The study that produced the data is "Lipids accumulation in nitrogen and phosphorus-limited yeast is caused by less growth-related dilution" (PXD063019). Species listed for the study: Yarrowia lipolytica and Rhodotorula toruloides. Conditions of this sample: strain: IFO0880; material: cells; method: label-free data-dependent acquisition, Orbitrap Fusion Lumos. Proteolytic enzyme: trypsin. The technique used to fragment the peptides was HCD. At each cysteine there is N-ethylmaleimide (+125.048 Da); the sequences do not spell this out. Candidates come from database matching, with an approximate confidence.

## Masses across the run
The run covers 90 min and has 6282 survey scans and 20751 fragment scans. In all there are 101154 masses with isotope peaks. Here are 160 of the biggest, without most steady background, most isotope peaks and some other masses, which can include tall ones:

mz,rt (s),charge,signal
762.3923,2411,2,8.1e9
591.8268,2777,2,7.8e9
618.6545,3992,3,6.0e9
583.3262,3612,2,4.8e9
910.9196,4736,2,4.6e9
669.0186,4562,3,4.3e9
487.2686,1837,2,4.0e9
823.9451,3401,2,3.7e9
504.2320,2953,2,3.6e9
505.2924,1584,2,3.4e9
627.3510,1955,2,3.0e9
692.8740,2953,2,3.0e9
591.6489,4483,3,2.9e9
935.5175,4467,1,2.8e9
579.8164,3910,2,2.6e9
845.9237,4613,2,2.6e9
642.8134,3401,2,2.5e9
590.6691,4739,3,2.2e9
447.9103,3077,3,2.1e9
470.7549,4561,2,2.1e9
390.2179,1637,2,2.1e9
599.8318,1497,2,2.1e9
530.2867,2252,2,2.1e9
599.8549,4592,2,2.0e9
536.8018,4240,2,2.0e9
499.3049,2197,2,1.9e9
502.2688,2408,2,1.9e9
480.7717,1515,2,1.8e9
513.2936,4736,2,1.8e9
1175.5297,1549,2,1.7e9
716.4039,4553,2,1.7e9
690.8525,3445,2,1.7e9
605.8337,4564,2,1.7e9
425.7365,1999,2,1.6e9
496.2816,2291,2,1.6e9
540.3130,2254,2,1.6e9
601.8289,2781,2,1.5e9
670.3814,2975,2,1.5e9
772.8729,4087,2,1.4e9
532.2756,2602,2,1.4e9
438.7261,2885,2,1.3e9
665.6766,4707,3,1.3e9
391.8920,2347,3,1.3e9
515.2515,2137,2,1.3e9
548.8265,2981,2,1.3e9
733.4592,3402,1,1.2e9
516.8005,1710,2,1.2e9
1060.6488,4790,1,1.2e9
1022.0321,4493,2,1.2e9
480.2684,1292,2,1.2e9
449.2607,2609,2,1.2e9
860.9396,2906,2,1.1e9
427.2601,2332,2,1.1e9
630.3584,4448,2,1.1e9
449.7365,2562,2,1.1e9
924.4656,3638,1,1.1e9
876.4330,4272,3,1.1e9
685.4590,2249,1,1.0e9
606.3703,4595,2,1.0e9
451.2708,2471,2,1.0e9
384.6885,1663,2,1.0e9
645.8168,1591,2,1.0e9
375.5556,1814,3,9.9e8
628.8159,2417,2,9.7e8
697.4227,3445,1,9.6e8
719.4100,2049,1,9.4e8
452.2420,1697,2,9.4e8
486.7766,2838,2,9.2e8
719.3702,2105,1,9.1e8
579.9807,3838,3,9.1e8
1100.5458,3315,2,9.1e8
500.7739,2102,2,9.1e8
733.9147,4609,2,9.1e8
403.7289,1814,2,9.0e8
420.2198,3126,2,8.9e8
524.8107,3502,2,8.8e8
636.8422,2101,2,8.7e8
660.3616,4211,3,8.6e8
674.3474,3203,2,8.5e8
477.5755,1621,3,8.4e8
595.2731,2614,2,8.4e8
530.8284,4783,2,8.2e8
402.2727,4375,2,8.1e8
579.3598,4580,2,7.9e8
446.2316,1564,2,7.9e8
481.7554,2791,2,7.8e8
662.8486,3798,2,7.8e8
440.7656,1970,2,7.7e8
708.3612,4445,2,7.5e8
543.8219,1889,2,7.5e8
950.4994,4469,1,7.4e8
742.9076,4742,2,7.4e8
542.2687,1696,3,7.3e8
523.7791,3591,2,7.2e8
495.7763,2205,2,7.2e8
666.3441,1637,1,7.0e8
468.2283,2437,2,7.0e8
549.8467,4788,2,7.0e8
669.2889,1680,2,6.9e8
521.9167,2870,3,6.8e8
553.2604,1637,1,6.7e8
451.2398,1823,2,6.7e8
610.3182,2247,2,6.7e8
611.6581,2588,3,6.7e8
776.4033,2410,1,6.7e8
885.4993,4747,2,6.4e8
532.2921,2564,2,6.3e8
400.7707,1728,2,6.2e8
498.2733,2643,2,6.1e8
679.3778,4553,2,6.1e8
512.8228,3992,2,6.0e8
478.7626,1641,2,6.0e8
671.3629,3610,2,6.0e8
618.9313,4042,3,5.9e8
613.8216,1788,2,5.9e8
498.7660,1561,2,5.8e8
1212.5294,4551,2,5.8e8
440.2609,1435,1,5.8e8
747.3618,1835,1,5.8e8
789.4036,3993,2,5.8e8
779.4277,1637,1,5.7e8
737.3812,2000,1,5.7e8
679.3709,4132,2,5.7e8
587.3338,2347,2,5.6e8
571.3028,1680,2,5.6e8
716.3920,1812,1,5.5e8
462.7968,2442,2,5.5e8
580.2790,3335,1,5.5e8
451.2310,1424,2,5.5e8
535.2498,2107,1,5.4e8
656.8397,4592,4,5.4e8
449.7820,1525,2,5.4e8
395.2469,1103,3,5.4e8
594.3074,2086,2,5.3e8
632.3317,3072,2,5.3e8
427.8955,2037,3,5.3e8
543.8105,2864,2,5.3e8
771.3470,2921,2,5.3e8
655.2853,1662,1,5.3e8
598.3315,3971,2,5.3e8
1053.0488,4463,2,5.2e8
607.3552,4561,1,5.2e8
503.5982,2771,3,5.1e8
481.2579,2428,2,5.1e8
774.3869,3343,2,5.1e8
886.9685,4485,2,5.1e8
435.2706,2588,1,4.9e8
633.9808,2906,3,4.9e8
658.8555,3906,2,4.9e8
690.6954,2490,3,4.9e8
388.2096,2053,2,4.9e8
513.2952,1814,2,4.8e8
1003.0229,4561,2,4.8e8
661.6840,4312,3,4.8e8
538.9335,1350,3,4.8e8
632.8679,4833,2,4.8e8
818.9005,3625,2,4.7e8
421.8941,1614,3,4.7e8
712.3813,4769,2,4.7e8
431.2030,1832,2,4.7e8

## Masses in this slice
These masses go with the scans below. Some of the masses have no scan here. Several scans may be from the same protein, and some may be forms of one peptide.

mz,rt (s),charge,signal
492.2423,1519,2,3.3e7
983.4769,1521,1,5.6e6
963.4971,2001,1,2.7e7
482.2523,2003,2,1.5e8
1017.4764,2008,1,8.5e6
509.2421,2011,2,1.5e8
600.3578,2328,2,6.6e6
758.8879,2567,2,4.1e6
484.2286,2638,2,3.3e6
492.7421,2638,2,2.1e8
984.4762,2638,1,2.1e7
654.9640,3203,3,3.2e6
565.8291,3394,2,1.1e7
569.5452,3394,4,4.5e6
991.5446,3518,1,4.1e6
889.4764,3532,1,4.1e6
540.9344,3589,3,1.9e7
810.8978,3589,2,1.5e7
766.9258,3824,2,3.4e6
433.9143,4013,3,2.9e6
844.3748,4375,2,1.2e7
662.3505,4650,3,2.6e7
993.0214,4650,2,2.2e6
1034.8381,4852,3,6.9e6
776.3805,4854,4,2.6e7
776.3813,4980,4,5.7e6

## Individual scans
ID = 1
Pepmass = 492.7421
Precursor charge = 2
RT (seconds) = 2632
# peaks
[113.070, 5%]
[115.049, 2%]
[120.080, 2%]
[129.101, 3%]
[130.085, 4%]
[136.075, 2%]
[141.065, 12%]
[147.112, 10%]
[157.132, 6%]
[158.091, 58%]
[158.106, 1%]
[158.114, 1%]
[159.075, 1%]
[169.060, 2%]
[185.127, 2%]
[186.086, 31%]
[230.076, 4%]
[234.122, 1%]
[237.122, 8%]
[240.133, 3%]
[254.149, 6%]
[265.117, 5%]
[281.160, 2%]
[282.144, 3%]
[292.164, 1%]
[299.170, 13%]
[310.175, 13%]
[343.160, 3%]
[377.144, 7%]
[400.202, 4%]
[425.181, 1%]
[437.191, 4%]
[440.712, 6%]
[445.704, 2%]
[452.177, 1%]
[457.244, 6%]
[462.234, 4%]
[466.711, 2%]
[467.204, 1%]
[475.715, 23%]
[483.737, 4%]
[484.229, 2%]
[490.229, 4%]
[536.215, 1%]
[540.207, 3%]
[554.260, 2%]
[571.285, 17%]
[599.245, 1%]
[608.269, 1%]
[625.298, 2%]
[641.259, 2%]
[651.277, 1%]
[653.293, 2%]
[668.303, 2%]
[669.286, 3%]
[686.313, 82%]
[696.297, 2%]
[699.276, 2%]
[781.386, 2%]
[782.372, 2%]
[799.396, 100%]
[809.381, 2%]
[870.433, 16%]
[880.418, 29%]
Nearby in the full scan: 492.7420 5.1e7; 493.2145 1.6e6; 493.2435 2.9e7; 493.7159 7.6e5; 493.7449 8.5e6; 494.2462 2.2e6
Interpretation: NAIDNFYK
Estimated probability: 99%
From: Clathrin light chain (FGENESH: predicted gene_1.90, A0A0K3C3S7)
What each peak is: {"immonium F": 120.080, "y1-H2O": 129.101, "y1-NH3": 130.085, "immonium Y": 136.075, "y1": 147.112, "internal-AI-CO": 157.132, "a2": 158.091, "b2-NH3": 169.060, "internal-AI": 185.127, "b2": 186.086, "internal-DN": 230.076, "b3-H2O": 281.160, "b3-NH3": 282.144, "y2-H2O": 292.164, "b3": 299.170, "y2": 310.175, "internal-IDN": 343.160, "internal-DNF": 377.144, "y6 2+": 400.202, "internal-NFY": 425.181, "y3": 457.244, "precursor-H2O 2+": 483.737, "precursor-NH3 2+": 484.229, "internal-IDNF": 490.229, "internal-DNFY": 540.207, "y4-NH3": 554.260, "y4": 571.285, "y5-H2O": 668.303, "y5-NH3": 669.286, "y5": 686.313, "y6-H2O": 781.386, "y6-NH3": 782.372, "y6": 799.396, "y7": 870.433}

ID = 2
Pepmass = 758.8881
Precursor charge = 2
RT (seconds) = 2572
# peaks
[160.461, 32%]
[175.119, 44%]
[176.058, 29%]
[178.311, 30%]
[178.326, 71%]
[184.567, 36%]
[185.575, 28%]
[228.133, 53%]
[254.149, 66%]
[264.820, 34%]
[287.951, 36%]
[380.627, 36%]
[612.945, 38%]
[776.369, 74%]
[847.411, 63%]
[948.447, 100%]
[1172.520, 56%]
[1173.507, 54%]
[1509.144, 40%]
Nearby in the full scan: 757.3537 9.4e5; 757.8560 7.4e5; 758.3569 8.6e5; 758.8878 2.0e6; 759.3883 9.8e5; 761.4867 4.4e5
Interpretation: INVELTAGGGGNSATR
Estimated probability: 90%
From: RRM domain-containing protein (FGENESH: predicted gene_5.477, A0A0K3CIL2)
What each peak is: {"y1": 175.119, "b2": 228.133, "y9": 776.369, "y10": 847.411, "y11": 948.447}

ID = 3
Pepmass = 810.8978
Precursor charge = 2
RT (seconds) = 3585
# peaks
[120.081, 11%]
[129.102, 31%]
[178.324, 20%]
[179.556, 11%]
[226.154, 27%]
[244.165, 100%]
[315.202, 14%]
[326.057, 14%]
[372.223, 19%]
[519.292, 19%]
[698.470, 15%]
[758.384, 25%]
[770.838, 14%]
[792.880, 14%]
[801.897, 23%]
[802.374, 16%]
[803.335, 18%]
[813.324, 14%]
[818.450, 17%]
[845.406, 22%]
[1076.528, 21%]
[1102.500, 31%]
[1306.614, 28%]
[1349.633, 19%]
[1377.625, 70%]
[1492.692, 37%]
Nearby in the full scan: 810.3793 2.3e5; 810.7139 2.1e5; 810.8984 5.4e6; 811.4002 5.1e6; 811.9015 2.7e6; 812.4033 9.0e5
Interpretation: KGETEEEWLFGAPK
Estimated probability: 99%
From: BY PROTMAP: gi|472583004|gb|EMS20666.1| Hyaluronan/mRNA-binding protein [Rhodosporidium toruloides NP11] gi|647396661|emb|CDR39100.1| RHTO0S04e01288g1_1 [Rhodosporidium toruloides] (FGENESH: predicted gene_9.307, A0A0K3CKW4)
What each peak is: {"immonium F": 120.081, "y1-H2O": 129.102, "y2-H2O": 226.154, "y2": 244.165, "y3": 315.202, "y4": 372.223, "y5": 519.292, "precursor-H2O 2+": 801.897, "precursor-NH3 2+": 802.374, "b7": 803.335, "y7": 818.450, "y9": 1076.528, "b9": 1102.500, "a12": 1349.633, "b12": 1377.625, "y13": 1492.692}

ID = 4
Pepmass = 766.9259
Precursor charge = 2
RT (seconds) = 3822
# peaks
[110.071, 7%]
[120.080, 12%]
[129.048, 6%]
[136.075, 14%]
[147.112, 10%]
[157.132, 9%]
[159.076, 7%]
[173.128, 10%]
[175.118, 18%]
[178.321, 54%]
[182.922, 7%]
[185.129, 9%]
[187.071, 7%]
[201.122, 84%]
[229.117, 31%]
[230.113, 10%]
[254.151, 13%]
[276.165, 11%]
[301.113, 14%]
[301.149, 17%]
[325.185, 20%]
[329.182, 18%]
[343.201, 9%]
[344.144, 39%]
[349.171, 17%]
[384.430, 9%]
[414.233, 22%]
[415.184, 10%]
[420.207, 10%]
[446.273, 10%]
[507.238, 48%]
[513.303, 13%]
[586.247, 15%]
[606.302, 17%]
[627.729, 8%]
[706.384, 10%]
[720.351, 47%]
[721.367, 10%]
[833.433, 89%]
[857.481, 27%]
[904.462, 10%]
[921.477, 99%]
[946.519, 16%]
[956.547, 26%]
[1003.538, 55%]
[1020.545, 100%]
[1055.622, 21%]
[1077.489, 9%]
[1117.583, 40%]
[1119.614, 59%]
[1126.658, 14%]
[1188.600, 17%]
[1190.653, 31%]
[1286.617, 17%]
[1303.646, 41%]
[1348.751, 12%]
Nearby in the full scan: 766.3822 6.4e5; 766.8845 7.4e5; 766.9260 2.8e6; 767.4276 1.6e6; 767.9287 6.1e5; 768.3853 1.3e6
Interpretation: LASAAVVSQM(+15.99)LGLTR
Estimated probability: 99%
From: BY PROTMAP: gi|814543927|emb|CEQ38821.1| SPOSA6832_00270, partial [Sporidiobolus salmonicolor] (FGENESH: predicted gene_2.646, A0A0K3CEJ4)
What each peak is: {"a2": 157.132, "y1": 175.118, "b2": 185.129, "internal-ASA": 230.113, "b3-H2O": 254.151, "y2": 276.165, "internal-ASAA": 301.149, "b4-H2O": 325.185, "internal-SAAV": 329.182, "b4": 343.201, "b5": 414.233, "y4": 446.273, "b6": 513.303, "y6": 706.384, "y8-CH4SO": 857.481, "y8-NH3": 904.462, "y8": 921.477, "y9-CH4SO": 956.547, "y9-NH3": 1003.538, "y9": 1020.545, "y10-CH4SO": 1055.622, "y10": 1119.614, "y11-CH4SO": 1126.658, "y11": 1190.653}

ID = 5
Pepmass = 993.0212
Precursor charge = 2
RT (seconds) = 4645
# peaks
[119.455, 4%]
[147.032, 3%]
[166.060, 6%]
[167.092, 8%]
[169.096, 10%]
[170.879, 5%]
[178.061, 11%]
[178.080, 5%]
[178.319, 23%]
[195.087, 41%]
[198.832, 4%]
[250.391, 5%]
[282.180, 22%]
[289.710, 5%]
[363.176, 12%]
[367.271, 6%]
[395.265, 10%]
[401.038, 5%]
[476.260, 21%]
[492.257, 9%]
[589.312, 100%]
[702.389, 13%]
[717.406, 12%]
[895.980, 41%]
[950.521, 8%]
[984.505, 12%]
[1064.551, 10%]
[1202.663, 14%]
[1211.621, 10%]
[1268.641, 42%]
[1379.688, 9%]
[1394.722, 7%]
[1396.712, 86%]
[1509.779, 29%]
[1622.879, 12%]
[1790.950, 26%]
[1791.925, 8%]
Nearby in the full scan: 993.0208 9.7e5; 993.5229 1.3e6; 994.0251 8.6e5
Interpretation: GHPALIQGFNTFLPPGYR
Estimated probability: 99%
From: Histone deacetylase interacting domain-containing protein (AAT19DRAFT_15878, A0A2T0A540)
What each peak is: {"a2": 167.092, "internal-PA": 169.096, "b2": 195.087, "internal-PAL": 282.180, "b4": 363.176, "internal-PALI": 395.265, "b5": 476.260, "y4": 492.257, "y5": 589.312, "y6": 702.389, "b7": 717.406, "y16 2+": 895.980, "y8": 950.521, "precursor-NH3 2+": 984.505, "y9": 1064.551, "y10": 1211.621, "y11": 1268.641, "b13-NH3": 1379.688, "b13": 1396.712, "y13": 1509.779, "y14": 1622.879, "y16": 1790.950}

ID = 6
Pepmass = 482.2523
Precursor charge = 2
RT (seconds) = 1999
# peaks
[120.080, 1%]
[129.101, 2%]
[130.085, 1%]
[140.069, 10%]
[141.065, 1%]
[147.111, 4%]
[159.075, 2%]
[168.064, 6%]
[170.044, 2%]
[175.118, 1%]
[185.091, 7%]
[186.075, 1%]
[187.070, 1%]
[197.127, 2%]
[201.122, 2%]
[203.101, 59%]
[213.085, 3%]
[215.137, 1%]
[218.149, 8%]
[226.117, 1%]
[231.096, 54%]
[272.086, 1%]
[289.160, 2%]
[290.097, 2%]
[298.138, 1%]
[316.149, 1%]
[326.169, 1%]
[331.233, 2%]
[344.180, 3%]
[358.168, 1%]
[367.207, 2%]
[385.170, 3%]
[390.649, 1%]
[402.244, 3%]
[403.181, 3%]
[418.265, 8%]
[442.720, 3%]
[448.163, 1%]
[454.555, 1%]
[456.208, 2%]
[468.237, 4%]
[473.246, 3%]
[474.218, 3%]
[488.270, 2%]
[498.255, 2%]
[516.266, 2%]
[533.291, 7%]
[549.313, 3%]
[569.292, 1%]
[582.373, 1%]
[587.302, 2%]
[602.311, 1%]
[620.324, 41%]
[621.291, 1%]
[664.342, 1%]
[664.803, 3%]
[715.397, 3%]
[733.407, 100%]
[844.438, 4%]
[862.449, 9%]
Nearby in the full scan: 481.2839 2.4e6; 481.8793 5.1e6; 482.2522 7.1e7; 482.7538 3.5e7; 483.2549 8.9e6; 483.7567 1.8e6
Interpretation: TELSDSLAK
Estimated probability: 99%
From: Clathrin light chain (FGENESH: predicted gene_1.90, A0A0K3C3S7)
What each peak is: {"y1-H2O": 129.101, "y1-NH3": 130.085, "y1": 147.111, "y2-NH3": 201.122, "a2": 203.101, "b2-H2O": 213.085, "y2": 218.149, "b2": 231.096, "internal-SDS-H2O": 272.086, "internal-SDS": 290.097, "internal-LSD-H2O": 298.138, "internal-LSD": 316.149, "b3-H2O": 326.169, "y3": 331.233, "b3": 344.180, "y7 2+": 367.207, "internal-LSDS": 403.181, "y4": 418.265, "precursor-H2O 2+": 473.246, "y5-NH3": 516.266, "y5": 533.291, "y6-H2O": 602.311, "y6": 620.324, "y7-H2O": 715.397, "y7": 733.407, "y8-H2O": 844.438, "y8": 862.449}

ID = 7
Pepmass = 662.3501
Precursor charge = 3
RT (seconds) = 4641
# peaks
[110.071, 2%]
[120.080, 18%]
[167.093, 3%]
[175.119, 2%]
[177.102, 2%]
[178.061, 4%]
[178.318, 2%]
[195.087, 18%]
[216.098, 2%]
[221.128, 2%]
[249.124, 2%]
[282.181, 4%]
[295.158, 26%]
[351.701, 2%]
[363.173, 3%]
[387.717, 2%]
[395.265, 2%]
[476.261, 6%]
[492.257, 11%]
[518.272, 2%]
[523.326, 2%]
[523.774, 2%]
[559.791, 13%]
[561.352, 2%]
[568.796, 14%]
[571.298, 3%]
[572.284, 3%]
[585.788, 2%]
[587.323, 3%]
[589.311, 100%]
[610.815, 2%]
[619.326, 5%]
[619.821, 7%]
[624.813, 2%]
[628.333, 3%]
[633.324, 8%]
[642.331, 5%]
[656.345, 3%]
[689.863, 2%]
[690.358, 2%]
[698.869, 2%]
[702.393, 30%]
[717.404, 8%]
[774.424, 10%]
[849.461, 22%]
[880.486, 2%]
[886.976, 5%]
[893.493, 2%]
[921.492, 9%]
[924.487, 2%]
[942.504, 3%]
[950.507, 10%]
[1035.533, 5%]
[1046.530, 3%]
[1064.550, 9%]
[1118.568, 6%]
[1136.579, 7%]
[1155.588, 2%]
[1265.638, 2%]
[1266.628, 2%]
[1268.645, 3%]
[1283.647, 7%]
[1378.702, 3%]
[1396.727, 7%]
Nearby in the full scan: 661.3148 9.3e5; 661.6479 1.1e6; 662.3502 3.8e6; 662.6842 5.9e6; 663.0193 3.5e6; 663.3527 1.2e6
Same neutral mass as scan 5, in a different charge state and at about the same time. The peaks in common include that scan's b7, b13, y4, y5, y6, y8, y9 and y11.
Interpretation: GHPALIQGFNTFLPPGYR
Estimated probability: 99%
From: Histone deacetylase interacting domain-containing protein (AAT19DRAFT_15878, A0A2T0A540)
What each peak is: {"immonium H": 110.071, "immonium F": 120.080, "a2": 167.093, "y1": 175.119, "b2": 195.087, "internal-NT": 216.098, "internal-TF-CO": 221.128, "internal-TF": 249.124, "internal-PAL": 282.181, "y5 2+": 295.158, "y6 2+": 351.701, "b4": 363.173, "b8 2+": 387.717, "internal-PALI": 395.265, "b5": 476.261, "y4": 492.257, "b10 2+": 518.272, "internal-PALIQ": 523.326, "y9-H2O 2+": 523.774, "b11-H2O 2+": 559.791, "b11 2+": 568.796, "y5-NH3": 572.284, "y5": 589.311, "b12-H2O 2+": 633.324, "b12 2+": 642.331, "precursor-H2O 3+": 656.345, "b13-H2O 2+": 689.863, "b13-NH3 2+": 690.358, "b13 2+": 698.869, "y6": 702.393, "b7": 717.404, "b8": 774.424, "y7": 849.461, "y16-H2O 2+": 886.976, "a9": 893.493, "b9": 921.492, "y8": 950.507, "b10": 1035.533, "y9": 1064.550, "b11-H2O": 1118.568, "b11": 1136.579, "b12-H2O": 1265.638, "b12-NH3": 1266.628, "y11": 1268.645, "b12": 1283.647, "b13": 1396.727}

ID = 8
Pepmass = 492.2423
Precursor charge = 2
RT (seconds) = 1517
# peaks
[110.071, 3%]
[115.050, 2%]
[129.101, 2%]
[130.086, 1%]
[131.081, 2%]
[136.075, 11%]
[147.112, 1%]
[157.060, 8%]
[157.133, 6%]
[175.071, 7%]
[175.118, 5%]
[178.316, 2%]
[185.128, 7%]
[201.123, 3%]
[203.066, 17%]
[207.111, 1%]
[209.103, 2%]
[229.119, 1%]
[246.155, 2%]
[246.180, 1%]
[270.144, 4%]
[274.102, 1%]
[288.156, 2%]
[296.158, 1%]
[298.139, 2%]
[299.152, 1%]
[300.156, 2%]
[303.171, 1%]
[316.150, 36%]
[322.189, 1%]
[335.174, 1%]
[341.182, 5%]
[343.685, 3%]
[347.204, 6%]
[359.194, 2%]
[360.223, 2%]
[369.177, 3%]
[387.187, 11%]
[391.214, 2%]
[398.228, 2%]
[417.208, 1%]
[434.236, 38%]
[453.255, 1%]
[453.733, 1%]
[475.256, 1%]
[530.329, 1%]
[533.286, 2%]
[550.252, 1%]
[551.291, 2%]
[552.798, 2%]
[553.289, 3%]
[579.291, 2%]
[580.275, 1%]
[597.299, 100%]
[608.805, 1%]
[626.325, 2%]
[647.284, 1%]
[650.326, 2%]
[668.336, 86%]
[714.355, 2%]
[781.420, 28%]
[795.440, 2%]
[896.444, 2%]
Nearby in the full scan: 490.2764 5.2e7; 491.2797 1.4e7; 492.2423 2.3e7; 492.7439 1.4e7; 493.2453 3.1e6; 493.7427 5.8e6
Interpretation: SDLAYSTAR
Estimated probability: 99%
From: BY PROTMAP: gi|814543927|emb|CEQ38821.1| SPOSA6832_00270, partial [Sporidiobolus salmonicolor] (FGENESH: predicted gene_2.646, A0A0K3CEJ4)
What each peak is: {"immonium Y": 136.075, "a2": 175.071, "y1": 175.118, "internal-DL-CO": 201.123, "b2": 203.066, "internal-DL": 229.119, "y2": 246.155, "a3": 288.156, "b3-H2O": 298.139, "y5 2+": 299.152, "internal-DLA": 300.156, "b3": 316.150, "y3": 347.204, "a4": 359.194, "b4-H2O": 369.177, "b4": 387.187, "y7 2+": 391.214, "y4-NH3": 417.208, "y4": 434.236, "b5": 550.252, "y5-H2O": 579.291, "y5-NH3": 580.275, "y5": 597.299, "y6-H2O": 650.326, "y6": 668.336, "y7": 781.420, "y8": 896.444}
Probable second peptide in the scan: LAHQTYEQAQHQAVNVK (4+), giving y1 147.112, b2 185.128, y2 246.180, b3 322.189, y3 360.223, y5 530.329, b5 551.291, b6 714.355

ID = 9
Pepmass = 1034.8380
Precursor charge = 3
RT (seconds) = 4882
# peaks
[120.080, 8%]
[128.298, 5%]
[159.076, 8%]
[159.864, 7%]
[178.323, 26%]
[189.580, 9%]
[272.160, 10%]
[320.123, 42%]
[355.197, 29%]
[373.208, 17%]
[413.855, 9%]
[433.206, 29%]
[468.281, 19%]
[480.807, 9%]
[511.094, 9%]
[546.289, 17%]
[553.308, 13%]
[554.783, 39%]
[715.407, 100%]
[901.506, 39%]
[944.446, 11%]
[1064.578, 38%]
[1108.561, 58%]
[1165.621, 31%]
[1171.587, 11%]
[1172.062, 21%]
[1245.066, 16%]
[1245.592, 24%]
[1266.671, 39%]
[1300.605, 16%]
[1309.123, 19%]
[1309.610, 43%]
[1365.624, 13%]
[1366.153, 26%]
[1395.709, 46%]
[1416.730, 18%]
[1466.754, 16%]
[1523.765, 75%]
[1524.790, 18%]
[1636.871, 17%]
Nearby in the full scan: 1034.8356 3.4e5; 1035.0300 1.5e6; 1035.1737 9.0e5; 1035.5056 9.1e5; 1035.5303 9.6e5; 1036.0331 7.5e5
Interpretation: SALTIQFIQSHFVDEYDPTIEDSYRK
Estimated probability: 90%
From: a variant or close relative of Ras family-domain containing protein (AAT19DRAFT_15883, A0A2T0A586)
What each peak is: {"immonium F": 120.080, "b2": 159.076, "b3": 272.160, "b4-H2O": 355.197, "b4": 373.208, "b5-H2O": 468.281, "y4": 553.308, "y9 2+": 554.783, "y9": 1108.561, "y21-NH3 2+": 1300.605}

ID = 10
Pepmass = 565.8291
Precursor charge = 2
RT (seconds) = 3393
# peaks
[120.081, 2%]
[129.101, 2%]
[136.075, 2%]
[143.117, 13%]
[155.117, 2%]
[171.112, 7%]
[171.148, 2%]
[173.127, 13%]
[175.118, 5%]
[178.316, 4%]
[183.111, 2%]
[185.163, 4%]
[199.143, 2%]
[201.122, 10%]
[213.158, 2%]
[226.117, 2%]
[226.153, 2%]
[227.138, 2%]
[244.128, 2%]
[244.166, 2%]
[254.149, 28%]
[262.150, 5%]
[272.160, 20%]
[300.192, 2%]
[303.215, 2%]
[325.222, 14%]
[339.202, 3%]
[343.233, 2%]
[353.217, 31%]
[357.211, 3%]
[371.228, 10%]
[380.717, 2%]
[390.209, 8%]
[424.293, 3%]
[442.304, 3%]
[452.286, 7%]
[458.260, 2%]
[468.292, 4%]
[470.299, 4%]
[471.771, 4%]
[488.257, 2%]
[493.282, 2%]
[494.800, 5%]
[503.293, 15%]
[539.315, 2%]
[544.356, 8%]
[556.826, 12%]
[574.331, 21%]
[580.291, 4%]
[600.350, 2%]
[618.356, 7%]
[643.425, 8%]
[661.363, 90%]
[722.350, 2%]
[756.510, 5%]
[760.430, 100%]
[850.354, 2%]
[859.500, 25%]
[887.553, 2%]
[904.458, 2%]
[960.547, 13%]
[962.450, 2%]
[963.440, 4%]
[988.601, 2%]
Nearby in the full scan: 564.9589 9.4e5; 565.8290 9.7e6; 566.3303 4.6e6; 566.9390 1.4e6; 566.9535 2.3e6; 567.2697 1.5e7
Interpretation: GLTVVSALQSR
Estimated probability: 99%
From: Histone deacetylase interacting domain-containing protein (AAT19DRAFT_15878, A0A2T0A540)
What each peak is: {"a2": 143.117, "b2": 171.112, "internal-VV-CO": 171.148, "internal-TV-CO": 173.127, "y1": 175.118, "internal-TV-H2O": 183.111, "internal-VV": 199.143, "internal-TV": 201.122, "a3": 244.166, "b3-H2O": 254.149, "y2": 262.150, "b3": 272.160, "internal-TVV": 300.192, "a4": 343.233, "b4-H2O": 353.217, "internal-VVSA": 357.211, "b4": 371.228, "y7 2+": 380.717, "y3": 390.209, "a5": 442.304, "b5-H2O": 452.286, "b5": 470.299, "y9-H2O 2+": 471.771, "y4": 503.293, "b6-H2O": 539.315, "precursor-H2O 2+": 556.826, "y5": 574.331, "y6": 661.363, "y7": 760.430, "y8": 859.500, "y9": 960.547}

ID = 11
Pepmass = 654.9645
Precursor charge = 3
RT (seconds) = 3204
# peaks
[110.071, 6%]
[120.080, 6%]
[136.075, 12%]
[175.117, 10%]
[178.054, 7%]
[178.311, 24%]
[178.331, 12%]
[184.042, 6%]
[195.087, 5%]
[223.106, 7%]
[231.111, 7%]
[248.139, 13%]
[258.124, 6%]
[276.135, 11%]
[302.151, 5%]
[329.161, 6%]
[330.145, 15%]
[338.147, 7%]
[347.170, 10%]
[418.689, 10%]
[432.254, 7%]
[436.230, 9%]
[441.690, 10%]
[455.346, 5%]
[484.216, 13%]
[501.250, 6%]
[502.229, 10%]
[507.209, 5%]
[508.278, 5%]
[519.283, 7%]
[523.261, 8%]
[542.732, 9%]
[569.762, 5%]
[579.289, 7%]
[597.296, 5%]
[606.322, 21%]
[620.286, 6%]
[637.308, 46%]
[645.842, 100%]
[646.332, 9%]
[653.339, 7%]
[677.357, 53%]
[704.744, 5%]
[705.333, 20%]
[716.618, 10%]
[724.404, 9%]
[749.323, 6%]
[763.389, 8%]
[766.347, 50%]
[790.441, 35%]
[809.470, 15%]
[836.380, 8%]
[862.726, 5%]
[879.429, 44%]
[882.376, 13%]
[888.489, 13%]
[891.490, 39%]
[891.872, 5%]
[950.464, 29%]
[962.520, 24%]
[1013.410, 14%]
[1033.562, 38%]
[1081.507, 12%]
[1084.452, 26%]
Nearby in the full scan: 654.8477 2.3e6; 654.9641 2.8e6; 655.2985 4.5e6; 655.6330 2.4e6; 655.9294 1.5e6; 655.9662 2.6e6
Interpretation: AHEIQGCM(+15.99)ALENSFNR isolated at M+2
Estimated probability: 90%
From: BY PROTMAP: gi|814543927|emb|CEQ38821.1| SPOSA6832_00270, partial [Sporidiobolus salmonicolor] (FGENESH: predicted gene_2.646, A0A0K3CEJ4)
What each peak is: {"immonium H": 110.071, "immonium F": 120.080, "y1": 175.117, "b3": 338.147, "y3": 436.230, "y4": 523.261, "b5": 579.289, "y5-NH3": 620.286, "y5": 637.308, "y6-NH3": 749.323, "y6": 766.347, "y7": 879.429, "y8": 950.464}

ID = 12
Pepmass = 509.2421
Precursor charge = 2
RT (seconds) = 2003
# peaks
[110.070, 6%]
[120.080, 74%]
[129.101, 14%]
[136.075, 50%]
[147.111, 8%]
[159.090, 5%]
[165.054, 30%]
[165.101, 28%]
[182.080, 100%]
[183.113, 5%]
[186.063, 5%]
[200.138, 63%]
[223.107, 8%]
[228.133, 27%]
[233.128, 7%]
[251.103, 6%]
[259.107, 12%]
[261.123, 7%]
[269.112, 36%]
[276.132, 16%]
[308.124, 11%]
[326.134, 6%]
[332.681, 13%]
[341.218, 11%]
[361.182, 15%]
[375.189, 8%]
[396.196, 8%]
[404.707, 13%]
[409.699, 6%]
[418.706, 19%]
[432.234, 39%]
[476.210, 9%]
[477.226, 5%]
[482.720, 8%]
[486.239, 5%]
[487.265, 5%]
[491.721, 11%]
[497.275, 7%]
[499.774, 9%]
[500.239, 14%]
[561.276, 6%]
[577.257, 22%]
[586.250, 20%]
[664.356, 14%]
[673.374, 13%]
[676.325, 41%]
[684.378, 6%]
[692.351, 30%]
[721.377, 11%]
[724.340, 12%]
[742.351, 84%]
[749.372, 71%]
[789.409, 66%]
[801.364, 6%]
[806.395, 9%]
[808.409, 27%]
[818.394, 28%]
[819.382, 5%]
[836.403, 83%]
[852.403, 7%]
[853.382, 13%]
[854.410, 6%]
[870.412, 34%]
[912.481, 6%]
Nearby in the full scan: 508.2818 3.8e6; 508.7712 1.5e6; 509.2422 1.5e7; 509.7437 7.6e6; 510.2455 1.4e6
Interpretation: FQRPYGSY
Estimated probability: 99%
From: BY PROTMAP: gi|814543927|emb|CEQ38821.1| SPOSA6832_00270, partial [Sporidiobolus salmonicolor] (FGENESH: predicted gene_2.646, A0A0K3CEJ4)
What each peak is: {"immonium F": 120.080, "immonium Y": 136.075, "y1": 182.080, "internal-PY-CO": 233.128, "y2-H2O": 251.103, "b2-NH3": 259.107, "internal-PY": 261.123, "y2": 269.112, "b2": 276.132, "y3-H2O": 308.124, "y3": 326.134, "b6 2+": 375.189, "b7-H2O 2+": 409.699, "b7 2+": 418.706, "b3": 432.234, "precursor-H2O 2+": 500.239, "y5": 586.250, "a5": 664.356, "b5": 692.351, "a6": 721.377, "y6-H2O": 724.340, "y6": 742.351, "b6": 749.372, "a7": 808.409, "b7-H2O": 818.394, "b7-NH3": 819.382, "b7": 836.403, "y7-H2O": 852.403, "y7-NH3": 853.382, "y7": 870.412}

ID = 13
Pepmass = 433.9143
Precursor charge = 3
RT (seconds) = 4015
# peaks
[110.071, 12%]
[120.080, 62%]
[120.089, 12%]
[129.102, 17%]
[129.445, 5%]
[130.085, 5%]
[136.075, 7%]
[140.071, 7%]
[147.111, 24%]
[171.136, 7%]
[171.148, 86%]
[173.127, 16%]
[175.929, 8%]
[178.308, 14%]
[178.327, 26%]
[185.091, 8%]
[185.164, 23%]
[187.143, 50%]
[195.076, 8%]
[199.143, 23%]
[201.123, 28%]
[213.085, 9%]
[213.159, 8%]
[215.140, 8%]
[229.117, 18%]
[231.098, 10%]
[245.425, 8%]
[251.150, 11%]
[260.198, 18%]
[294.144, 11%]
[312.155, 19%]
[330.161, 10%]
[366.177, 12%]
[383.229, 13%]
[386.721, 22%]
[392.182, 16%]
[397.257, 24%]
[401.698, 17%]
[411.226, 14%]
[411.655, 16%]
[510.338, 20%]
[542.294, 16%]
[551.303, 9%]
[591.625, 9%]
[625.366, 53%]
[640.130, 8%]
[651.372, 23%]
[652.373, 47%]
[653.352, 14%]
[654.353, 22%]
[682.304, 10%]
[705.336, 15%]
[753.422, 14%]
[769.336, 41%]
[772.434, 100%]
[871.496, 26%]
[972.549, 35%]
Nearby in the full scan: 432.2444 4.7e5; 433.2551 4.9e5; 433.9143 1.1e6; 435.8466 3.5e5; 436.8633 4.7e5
Interpretation: VVETVFDIHLK
Estimated probability: 99%
From: RNA helicase (RHTO0S_15e03466g, A0A061BD81)
What each peak is: {"immonium H": 110.071, "immonium F": 120.080, "y1-H2O": 129.102, "y1-NH3": 130.085, "y1": 147.111, "a2": 171.148, "internal-TV-CO": 173.127, "b2": 199.143, "internal-TV": 201.123, "internal-ET-H2O": 213.085, "internal-VE": 229.117, "internal-ET": 231.098, "internal-IH": 251.150, "y2": 260.198, "internal-DIH": 366.177, "y6 2+": 386.721, "y3": 397.257, "b4-H2O": 411.226, "y4": 510.338, "y9-H2O 2+": 542.294, "y9 2+": 551.303, "y5": 625.366, "y6": 772.434, "y7": 871.496, "y8": 972.549}

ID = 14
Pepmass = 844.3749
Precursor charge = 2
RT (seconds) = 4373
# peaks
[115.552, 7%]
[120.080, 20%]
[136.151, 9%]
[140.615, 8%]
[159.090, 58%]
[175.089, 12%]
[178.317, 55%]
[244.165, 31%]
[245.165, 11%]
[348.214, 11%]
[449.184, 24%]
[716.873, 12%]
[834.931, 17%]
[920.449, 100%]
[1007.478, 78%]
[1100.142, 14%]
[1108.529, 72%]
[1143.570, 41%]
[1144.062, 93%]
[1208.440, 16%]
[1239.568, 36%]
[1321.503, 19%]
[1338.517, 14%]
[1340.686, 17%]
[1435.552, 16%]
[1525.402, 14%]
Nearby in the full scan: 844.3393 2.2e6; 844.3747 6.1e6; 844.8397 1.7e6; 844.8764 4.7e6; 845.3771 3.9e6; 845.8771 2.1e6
Interpretation: FDWMTSPSSTMLER
Estimated probability: 90%
From: RNA helicase (RHTO0S_15e03466g, A0A061BD81)
What each peak is: {"immonium F": 120.080, "immonium W": 159.090, "b3": 449.184, "y8": 920.449, "y9": 1007.478, "y10": 1108.529, "y11": 1239.568}

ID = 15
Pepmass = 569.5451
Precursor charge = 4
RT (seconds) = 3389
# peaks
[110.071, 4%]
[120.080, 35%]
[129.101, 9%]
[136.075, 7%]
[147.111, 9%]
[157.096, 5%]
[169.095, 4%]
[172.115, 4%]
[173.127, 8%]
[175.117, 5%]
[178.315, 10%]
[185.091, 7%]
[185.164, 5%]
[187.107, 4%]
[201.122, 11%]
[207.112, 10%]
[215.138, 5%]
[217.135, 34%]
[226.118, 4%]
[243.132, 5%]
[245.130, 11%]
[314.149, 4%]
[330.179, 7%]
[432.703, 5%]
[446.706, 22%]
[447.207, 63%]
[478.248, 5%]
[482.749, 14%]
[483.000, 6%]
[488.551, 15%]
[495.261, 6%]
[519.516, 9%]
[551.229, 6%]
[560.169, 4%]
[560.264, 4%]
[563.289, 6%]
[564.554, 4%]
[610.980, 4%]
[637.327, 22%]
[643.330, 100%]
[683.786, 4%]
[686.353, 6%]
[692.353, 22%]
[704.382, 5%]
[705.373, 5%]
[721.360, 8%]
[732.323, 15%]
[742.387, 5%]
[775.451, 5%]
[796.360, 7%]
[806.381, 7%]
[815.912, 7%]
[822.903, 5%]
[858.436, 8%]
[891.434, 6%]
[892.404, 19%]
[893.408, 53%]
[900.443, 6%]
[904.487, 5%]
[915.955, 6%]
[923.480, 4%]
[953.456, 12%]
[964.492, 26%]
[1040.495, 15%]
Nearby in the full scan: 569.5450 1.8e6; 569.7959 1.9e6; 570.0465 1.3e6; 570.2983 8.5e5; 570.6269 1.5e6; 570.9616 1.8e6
Interpretation: ISFPAEFHAQTAAEGAHILHK
Estimated probability: 90%
From: BY PROTMAP: gi|814543927|emb|CEQ38821.1| SPOSA6832_00270, partial [Sporidiobolus salmonicolor] (FGENESH: predicted gene_2.646, A0A0K3CEJ4)
What each peak is: {"immonium H": 110.071, "immonium F": 120.080, "y1-H2O": 129.101, "y1": 147.111, "a2": 173.127, "b2": 201.122, "b3-H2O": 330.179, "y18 4+": 482.749, "y18 4+ 13C": 483.000, "y14 3+": 495.261, "y19 4+": 519.516, "y17 3+": 610.980, "y18 3+": 643.330, "y19 3+": 692.353, "y20 3+": 721.360, "y14 2+": 742.387, "y7": 775.451, "b16-NH3 2+": 806.381, "y15 2+": 815.912, "y8": 904.487, "y17 2+": 915.955, "y18 2+": 964.492}

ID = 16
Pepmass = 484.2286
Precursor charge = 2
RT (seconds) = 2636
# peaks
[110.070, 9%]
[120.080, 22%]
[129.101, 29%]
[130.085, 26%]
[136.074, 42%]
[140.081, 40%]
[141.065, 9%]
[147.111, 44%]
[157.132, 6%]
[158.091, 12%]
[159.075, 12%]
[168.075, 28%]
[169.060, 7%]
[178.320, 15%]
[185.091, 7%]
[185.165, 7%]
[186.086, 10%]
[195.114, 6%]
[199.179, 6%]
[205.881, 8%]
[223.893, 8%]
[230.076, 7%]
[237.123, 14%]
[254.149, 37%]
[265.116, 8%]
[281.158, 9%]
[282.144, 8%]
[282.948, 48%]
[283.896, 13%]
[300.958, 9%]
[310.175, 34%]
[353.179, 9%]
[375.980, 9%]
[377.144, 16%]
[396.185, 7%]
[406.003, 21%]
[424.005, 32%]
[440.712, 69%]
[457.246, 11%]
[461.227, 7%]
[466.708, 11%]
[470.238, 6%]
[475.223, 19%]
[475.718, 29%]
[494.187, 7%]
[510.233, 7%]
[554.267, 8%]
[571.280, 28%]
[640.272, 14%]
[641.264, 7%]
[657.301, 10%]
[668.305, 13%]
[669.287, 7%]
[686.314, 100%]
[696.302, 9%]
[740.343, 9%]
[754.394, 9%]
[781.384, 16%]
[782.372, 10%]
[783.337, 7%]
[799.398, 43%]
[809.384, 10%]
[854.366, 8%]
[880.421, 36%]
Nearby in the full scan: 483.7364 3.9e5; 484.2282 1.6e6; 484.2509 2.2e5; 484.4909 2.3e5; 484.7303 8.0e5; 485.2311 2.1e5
Compared with scan 1, this peptide measures about 17.03 Da lighter. The peaks in common include scan 1's y1, y2, y3, y4, y5 and y6. Moved by the same mass: that scan's b2 to 169.060, b3 to 282.144.
Interpretation: N(-17.03)AIDNFYK
Estimated probability: 70%
From: Clathrin light chain (FGENESH: predicted gene_1.90, A0A0K3C3S7), if the peptide is right
What each peak is: {"immonium F": 120.080, "y1-H2O": 129.101, "y1-NH3": 130.085, "immonium Y": 136.074, "a2": 141.065, "y1": 147.111, "b2": 169.060, "internal-DN": 230.076, "a3": 254.149, "b3-NH3": 265.116, "b3": 282.144, "y2": 310.175, "internal-DNF": 377.144, "y3": 457.246, "precursor-H2O 2+": 475.223, "precursor-NH3 2+": 475.718, "b5-NH3": 494.187, "y4-NH3": 554.267, "y4": 571.280, "b6-H2O": 640.272, "b6-NH3": 641.264, "y5-H2O": 668.305, "y5-NH3": 669.287, "y5": 686.314, "y6-H2O": 781.384, "y6-NH3": 782.372, "y6": 799.398}

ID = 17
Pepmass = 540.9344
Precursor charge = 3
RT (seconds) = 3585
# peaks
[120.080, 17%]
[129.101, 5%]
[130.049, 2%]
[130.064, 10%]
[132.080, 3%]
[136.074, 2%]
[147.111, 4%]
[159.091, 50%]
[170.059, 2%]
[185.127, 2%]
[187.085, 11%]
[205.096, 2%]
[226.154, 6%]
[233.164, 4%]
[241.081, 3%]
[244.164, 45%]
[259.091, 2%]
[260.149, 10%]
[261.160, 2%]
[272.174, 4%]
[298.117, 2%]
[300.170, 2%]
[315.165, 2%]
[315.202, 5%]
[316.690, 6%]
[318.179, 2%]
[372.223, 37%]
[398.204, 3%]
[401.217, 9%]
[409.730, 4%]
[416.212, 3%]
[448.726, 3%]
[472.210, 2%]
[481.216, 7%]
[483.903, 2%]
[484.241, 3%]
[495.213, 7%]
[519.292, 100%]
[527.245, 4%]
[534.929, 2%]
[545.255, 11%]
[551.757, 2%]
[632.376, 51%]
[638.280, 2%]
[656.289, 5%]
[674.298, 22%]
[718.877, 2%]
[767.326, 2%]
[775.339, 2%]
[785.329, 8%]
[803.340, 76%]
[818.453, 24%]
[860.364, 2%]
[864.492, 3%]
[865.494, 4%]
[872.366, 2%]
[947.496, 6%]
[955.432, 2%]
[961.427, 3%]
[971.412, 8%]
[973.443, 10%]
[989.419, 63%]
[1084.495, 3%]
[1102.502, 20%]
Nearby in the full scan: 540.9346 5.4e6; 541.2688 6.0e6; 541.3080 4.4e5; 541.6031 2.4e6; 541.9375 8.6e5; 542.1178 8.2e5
The same neutral mass as scan 3, in a different charge state and at about the same time. The peaks in common include scan 3's b7, b9, y2, y3, y4, y5 and y7.
Interpretation: KGETEEEWLFGAPK
Estimated probability: 99%
From: BY PROTMAP: gi|472583004|gb|EMS20666.1| Hyaluronan/mRNA-binding protein [Rhodosporidium toruloides NP11] gi|647396661|emb|CDR39100.1| RHTO0S04e01288g1_1 [Rhodosporidium toruloides] (FGENESH: predicted gene_9.307, A0A0K3CKW4)
What each peak is: {"immonium F": 120.080, "y1-H2O": 129.101, "y1": 147.111, "immonium W": 159.091, "internal-FG": 205.096, "y2-H2O": 226.154, "internal-LF-CO": 233.164, "internal-EE-H2O": 241.081, "y2": 244.164, "internal-EE": 259.091, "y5 2+": 260.149, "internal-LF": 261.160, "internal-WL-CO": 272.174, "internal-WL": 300.170, "b3": 315.165, "y3": 315.202, "y6 2+": 316.690, "internal-LFG": 318.179, "y4": 372.223, "b4-H2O": 398.204, "y7-NH3 2+": 401.217, "y7 2+": 409.730, "b4": 416.212, "b8 2+": 495.213, "y5": 519.292, "b5-H2O": 527.245, "precursor-H2O 3+": 534.929, "b5": 545.255, "b9 2+": 551.757, "y6": 632.376, "b6-H2O": 656.289, "b6": 674.298, "b7-H2O": 785.329, "b7": 803.340, "y7": 818.453, "y8": 947.496, "a8": 961.427, "b8-H2O": 971.412, "b8": 989.419, "b9-H2O": 1084.495, "b9": 1102.502}

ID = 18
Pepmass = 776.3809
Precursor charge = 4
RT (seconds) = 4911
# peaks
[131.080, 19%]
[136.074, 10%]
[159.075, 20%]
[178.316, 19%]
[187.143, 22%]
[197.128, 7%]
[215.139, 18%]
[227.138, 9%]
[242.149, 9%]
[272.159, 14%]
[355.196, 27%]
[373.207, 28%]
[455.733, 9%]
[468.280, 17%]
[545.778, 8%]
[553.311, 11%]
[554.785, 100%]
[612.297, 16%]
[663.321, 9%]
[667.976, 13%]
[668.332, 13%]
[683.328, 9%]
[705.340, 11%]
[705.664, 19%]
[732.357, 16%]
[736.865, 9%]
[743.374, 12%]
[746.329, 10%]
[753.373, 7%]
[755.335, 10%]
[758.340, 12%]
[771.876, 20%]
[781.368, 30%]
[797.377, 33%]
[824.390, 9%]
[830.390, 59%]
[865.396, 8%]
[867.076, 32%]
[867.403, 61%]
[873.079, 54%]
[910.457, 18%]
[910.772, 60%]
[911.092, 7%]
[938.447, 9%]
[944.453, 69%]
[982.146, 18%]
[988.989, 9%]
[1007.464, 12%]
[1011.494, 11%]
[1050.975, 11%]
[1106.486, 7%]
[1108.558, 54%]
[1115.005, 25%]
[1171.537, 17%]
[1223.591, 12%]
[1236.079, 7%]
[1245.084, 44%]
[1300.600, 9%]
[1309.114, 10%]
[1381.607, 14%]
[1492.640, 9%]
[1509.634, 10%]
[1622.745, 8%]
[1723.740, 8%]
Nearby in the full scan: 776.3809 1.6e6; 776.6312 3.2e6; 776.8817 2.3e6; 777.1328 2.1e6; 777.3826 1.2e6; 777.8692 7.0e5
The same neutral mass as scan 9, in a different charge state and at about the same time. Recurring here: scan 9's b2, b3, b4, y4, y9 and y9 2+.
Interpretation: SALTIQFIQSHFVDEYDPTIEDSYRK
Estimated probability: 99%
From: a variant or close relative of Ras family-domain containing protein (AAT19DRAFT_15883, A0A2T0A586)
What each peak is: {"a2": 131.080, "immonium Y": 136.074, "b2": 159.075, "internal-LT-CO": 187.143, "internal-LT-H2O": 197.128, "internal-LT": 215.139, "internal-IQ": 242.149, "b3": 272.159, "b4-H2O": 355.196, "b4": 373.207, "y7 2+": 455.733, "b5-H2O": 468.280, "y9-H2O 2+": 545.778, "y4": 553.311, "y9 2+": 554.785, "y10 2+": 612.297, "y5": 668.332, "y24 4+": 736.865, "y12 2+": 758.340, "precursor-H2O 4+": 771.876, "y19 3+": 781.368, "y6": 797.377, "y20 3+": 830.390, "y14 2+": 865.396, "y21 3+": 873.079, "y7": 910.457, "y22 3+": 910.772, "y23 3+": 944.453, "y24 3+": 982.146, "y16 2+": 1007.464, "y8": 1011.494, "y17 2+": 1050.975, "y18-NH3 2+": 1106.486, "y9": 1108.558, "y18 2+": 1115.005, "y19 2+": 1171.537, "y10": 1223.591, "y20-H2O 2+": 1236.079, "y20 2+": 1245.084, "y21-NH3 2+": 1300.600, "y21 2+": 1309.114}

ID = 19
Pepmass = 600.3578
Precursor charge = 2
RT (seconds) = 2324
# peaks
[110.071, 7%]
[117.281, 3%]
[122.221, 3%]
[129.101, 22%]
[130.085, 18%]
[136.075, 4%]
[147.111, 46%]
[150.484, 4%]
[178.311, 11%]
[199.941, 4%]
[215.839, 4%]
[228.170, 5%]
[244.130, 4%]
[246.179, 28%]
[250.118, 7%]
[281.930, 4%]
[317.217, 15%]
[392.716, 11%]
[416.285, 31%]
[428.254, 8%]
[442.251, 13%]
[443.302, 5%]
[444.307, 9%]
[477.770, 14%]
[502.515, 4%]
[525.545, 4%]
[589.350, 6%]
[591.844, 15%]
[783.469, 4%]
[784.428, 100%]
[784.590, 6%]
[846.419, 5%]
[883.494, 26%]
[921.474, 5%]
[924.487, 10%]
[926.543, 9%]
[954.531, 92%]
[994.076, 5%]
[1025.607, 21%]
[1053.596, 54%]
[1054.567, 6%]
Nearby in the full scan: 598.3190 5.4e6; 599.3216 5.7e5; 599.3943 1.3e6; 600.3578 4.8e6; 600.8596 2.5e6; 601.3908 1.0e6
Interpretation: RLGITQDVAVK
Estimated probability: 85%
From: Checkpoint protein (AAT19DRAFT_9282, A0A2T0AJN9)
What each peak is: {"y1-H2O": 129.101, "y1-NH3": 130.085, "y1": 147.111, "y2-H2O": 228.170, "y2": 246.179, "y3": 317.217, "b7 2+": 392.716, "y4": 416.285, "b8 2+": 442.251, "b9 2+": 477.770, "precursor-NH3 2+": 591.844, "b7": 784.428, "b8": 883.494, "b9": 954.531, "a10": 1025.607, "b10": 1053.596}

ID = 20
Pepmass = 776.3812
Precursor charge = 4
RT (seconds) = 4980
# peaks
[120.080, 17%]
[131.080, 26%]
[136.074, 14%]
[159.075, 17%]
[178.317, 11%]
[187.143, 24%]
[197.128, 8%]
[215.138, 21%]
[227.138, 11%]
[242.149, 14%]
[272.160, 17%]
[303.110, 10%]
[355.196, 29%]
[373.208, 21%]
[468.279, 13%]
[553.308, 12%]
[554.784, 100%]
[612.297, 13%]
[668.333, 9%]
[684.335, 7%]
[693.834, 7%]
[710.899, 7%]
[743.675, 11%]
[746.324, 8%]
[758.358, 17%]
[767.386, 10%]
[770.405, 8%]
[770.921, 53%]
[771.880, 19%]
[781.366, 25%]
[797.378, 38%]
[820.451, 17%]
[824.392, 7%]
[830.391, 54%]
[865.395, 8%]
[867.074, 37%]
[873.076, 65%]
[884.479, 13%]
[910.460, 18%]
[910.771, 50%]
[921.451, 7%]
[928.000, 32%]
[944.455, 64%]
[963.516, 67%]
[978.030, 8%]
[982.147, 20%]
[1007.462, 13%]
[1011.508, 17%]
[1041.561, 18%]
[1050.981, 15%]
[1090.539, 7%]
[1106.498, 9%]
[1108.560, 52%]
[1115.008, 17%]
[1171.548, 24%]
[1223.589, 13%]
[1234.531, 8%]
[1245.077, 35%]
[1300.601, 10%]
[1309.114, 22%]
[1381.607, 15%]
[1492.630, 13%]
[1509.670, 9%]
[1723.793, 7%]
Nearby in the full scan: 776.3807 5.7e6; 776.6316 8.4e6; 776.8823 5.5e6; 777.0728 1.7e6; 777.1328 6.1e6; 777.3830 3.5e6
The same precursor as scan 18. The peaks in common include that scan's y19 3+, y20 2+, y20 3+, y21 2+, y21 3+, y22 3+, y23 3+ and y24 3+.
Interpretation: SALTIQFIQSHFVDEYDPTIEDSYRK
Estimated probability: 99%
From: a variant or close relative of Ras family-domain containing protein (AAT19DRAFT_15883, A0A2T0A586)
What each peak is: {"immonium F": 120.080, "a2": 131.080, "immonium Y": 136.074, "b2": 159.075, "internal-LT-CO": 187.143, "internal-LT-H2O": 197.128, "internal-LT": 215.138, "internal-IQ": 242.149, "b3": 272.160, "b4-H2O": 355.196, "b4": 373.208, "b5-H2O": 468.279, "y4": 553.308, "y9 2+": 554.784, "y10 2+": 612.297, "y5": 668.333, "y11 2+": 693.834, "y18 3+": 743.675, "precursor-H2O 4+": 771.880, "y19 3+": 781.366, "y6": 797.378, "y20 3+": 830.391, "y14 2+": 865.395, "y21 3+": 873.076, "y7": 910.460, "y22 3+": 910.771, "y23 3+": 944.455, "y24 3+": 982.147, "y16 2+": 1007.462, "y8": 1011.508, "y17 2+": 1050.981, "y18-NH3 2+": 1106.498, "y9": 1108.560, "y18 2+": 1115.008, "y19 2+": 1171.548, "y10": 1223.589, "y20 2+": 1245.077, "y21-NH3 2+": 1300.601, "y21 2+": 1309.114}

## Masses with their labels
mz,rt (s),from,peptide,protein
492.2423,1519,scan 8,SDLAYSTAR,"BY PROTMAP: gi|814543927|emb|CEQ38821.1| SPOSA6832_00270, partial [Sporidiobolus salmonicolor] (A0A0K3CEJ4)"
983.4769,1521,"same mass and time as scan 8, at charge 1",SDLAYSTAR,"BY PROTMAP: gi|814543927|emb|CEQ38821.1| SPOSA6832_00270, partial [Sporidiobolus salmonicolor] (A0A0K3CEJ4)"
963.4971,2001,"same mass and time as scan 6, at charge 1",TELSDSLAK,Clathrin light chain (A0A0K3C3S7)
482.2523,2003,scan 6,TELSDSLAK,Clathrin light chain (A0A0K3C3S7)
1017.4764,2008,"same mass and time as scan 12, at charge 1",FQRPYGSY,"BY PROTMAP: gi|814543927|emb|CEQ38821.1| SPOSA6832_00270, partial [Sporidiobolus salmonicolor] (A0A0K3CEJ4)"
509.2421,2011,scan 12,FQRPYGSY,"BY PROTMAP: gi|814543927|emb|CEQ38821.1| SPOSA6832_00270, partial [Sporidiobolus salmonicolor] (A0A0K3CEJ4)"
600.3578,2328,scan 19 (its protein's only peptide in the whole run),RLGITQDVAVK,Checkpoint protein (A0A2T0AJN9) (rests on one peptide)
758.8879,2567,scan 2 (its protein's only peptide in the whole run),INVELTAGGGGNSATR,RRM domain-containing protein (A0A0K3CIL2) (rests on one peptide)
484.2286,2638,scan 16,N(-17.03)AIDNFYK (uncertain),"Clathrin light chain (A0A0K3C3S7), if the peptide is right"
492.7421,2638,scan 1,NAIDNFYK,Clathrin light chain (A0A0K3C3S7)
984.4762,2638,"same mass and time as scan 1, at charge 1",NAIDNFYK,Clathrin light chain (A0A0K3C3S7)
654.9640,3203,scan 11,AHEIQGCM(+15.99)ALENSFNR isolated at M+2,"BY PROTMAP: gi|814543927|emb|CEQ38821.1| SPOSA6832_00270, partial [Sporidiobolus salmonicolor] (A0A0K3CEJ4)"
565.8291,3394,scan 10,GLTVVSALQSR,Histone deacetylase interacting domain-containing protein (A0A2T0A540)
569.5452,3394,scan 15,ISFPAEFHAQTAAEGAHILHK,"BY PROTMAP: gi|814543927|emb|CEQ38821.1| SPOSA6832_00270, partial [Sporidiobolus salmonicolor] (A0A0K3CEJ4)"
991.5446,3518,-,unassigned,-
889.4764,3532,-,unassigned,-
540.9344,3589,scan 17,KGETEEEWLFGAPK,BY PROTMAP: gi|472583004|gb|EMS20666.1| Hyaluronan/mRNA-binding protein [Rhodosporidium toruloides NP11] gi|647396661|emb|CDR39100.1| RHTO0S04e01288g1_1 [Rhodosporidium toruloides] (A0A0K3CKW4)
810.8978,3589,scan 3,KGETEEEWLFGAPK,BY PROTMAP: gi|472583004|gb|EMS20666.1| Hyaluronan/mRNA-binding protein [Rhodosporidium toruloides NP11] gi|647396661|emb|CDR39100.1| RHTO0S04e01288g1_1 [Rhodosporidium toruloides] (A0A0K3CKW4)
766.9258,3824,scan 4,LASAAVVSQM(+15.99)LGLTR,"BY PROTMAP: gi|814543927|emb|CEQ38821.1| SPOSA6832_00270, partial [Sporidiobolus salmonicolor] (A0A0K3CEJ4)"
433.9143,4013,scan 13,VVETVFDIHLK,RNA helicase (A0A061BD81)
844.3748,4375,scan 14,FDWMTSPSSTMLER,RNA helicase (A0A061BD81)
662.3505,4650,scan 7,GHPALIQGFNTFLPPGYR,Histone deacetylase interacting domain-containing protein (A0A2T0A540)
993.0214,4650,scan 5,GHPALIQGFNTFLPPGYR,Histone deacetylase interacting domain-containing protein (A0A2T0A540)
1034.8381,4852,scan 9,SALTIQFIQSHFVDEYDPTIEDSYRK,a variant or close relative of Ras family-domain containing protein (A0A2T0A586)
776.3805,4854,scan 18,SALTIQFIQSHFVDEYDPTIEDSYRK,a variant or close relative of Ras family-domain containing protein (A0A2T0A586)
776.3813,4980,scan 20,SALTIQFIQSHFVDEYDPTIEDSYRK,a variant or close relative of Ras family-domain containing protein (A0A2T0A586)

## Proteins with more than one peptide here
- Scans 1 and 6: 2 peptides of Clathrin light chain (FGENESH: predicted gene_1.90, A0A0K3C3S7). These scans cover residues 185-192 and 214-222 of its 273 residues. Scan 16 may belong here too.
- Scans 4, 8, 11, 12 and 15: 5 peptides of BY PROTMAP: gi|814543927|emb|CEQ38821.1| SPOSA6832_00270, partial [Sporidiobolus salmonicolor] (FGENESH: predicted gene_2.646, A0A0K3CEJ4). These scans cover residues 37-45, 144-159, 170-184, 262-269 and 278-298 of its 477 residues.
- Scans 5, 7 and 10: 2 peptides of Histone deacetylase interacting domain-containing protein (AAT19DRAFT_15878, A0A2T0A540). These scans cover residues 64-81 and 1347-1357 of its 1481 residues.
- Scans 13 and 14: 2 peptides of RNA helicase (RHTO0S_15e03466g, A0A061BD81). These scans cover residues 285-295 and 467-480 of its 716 residues.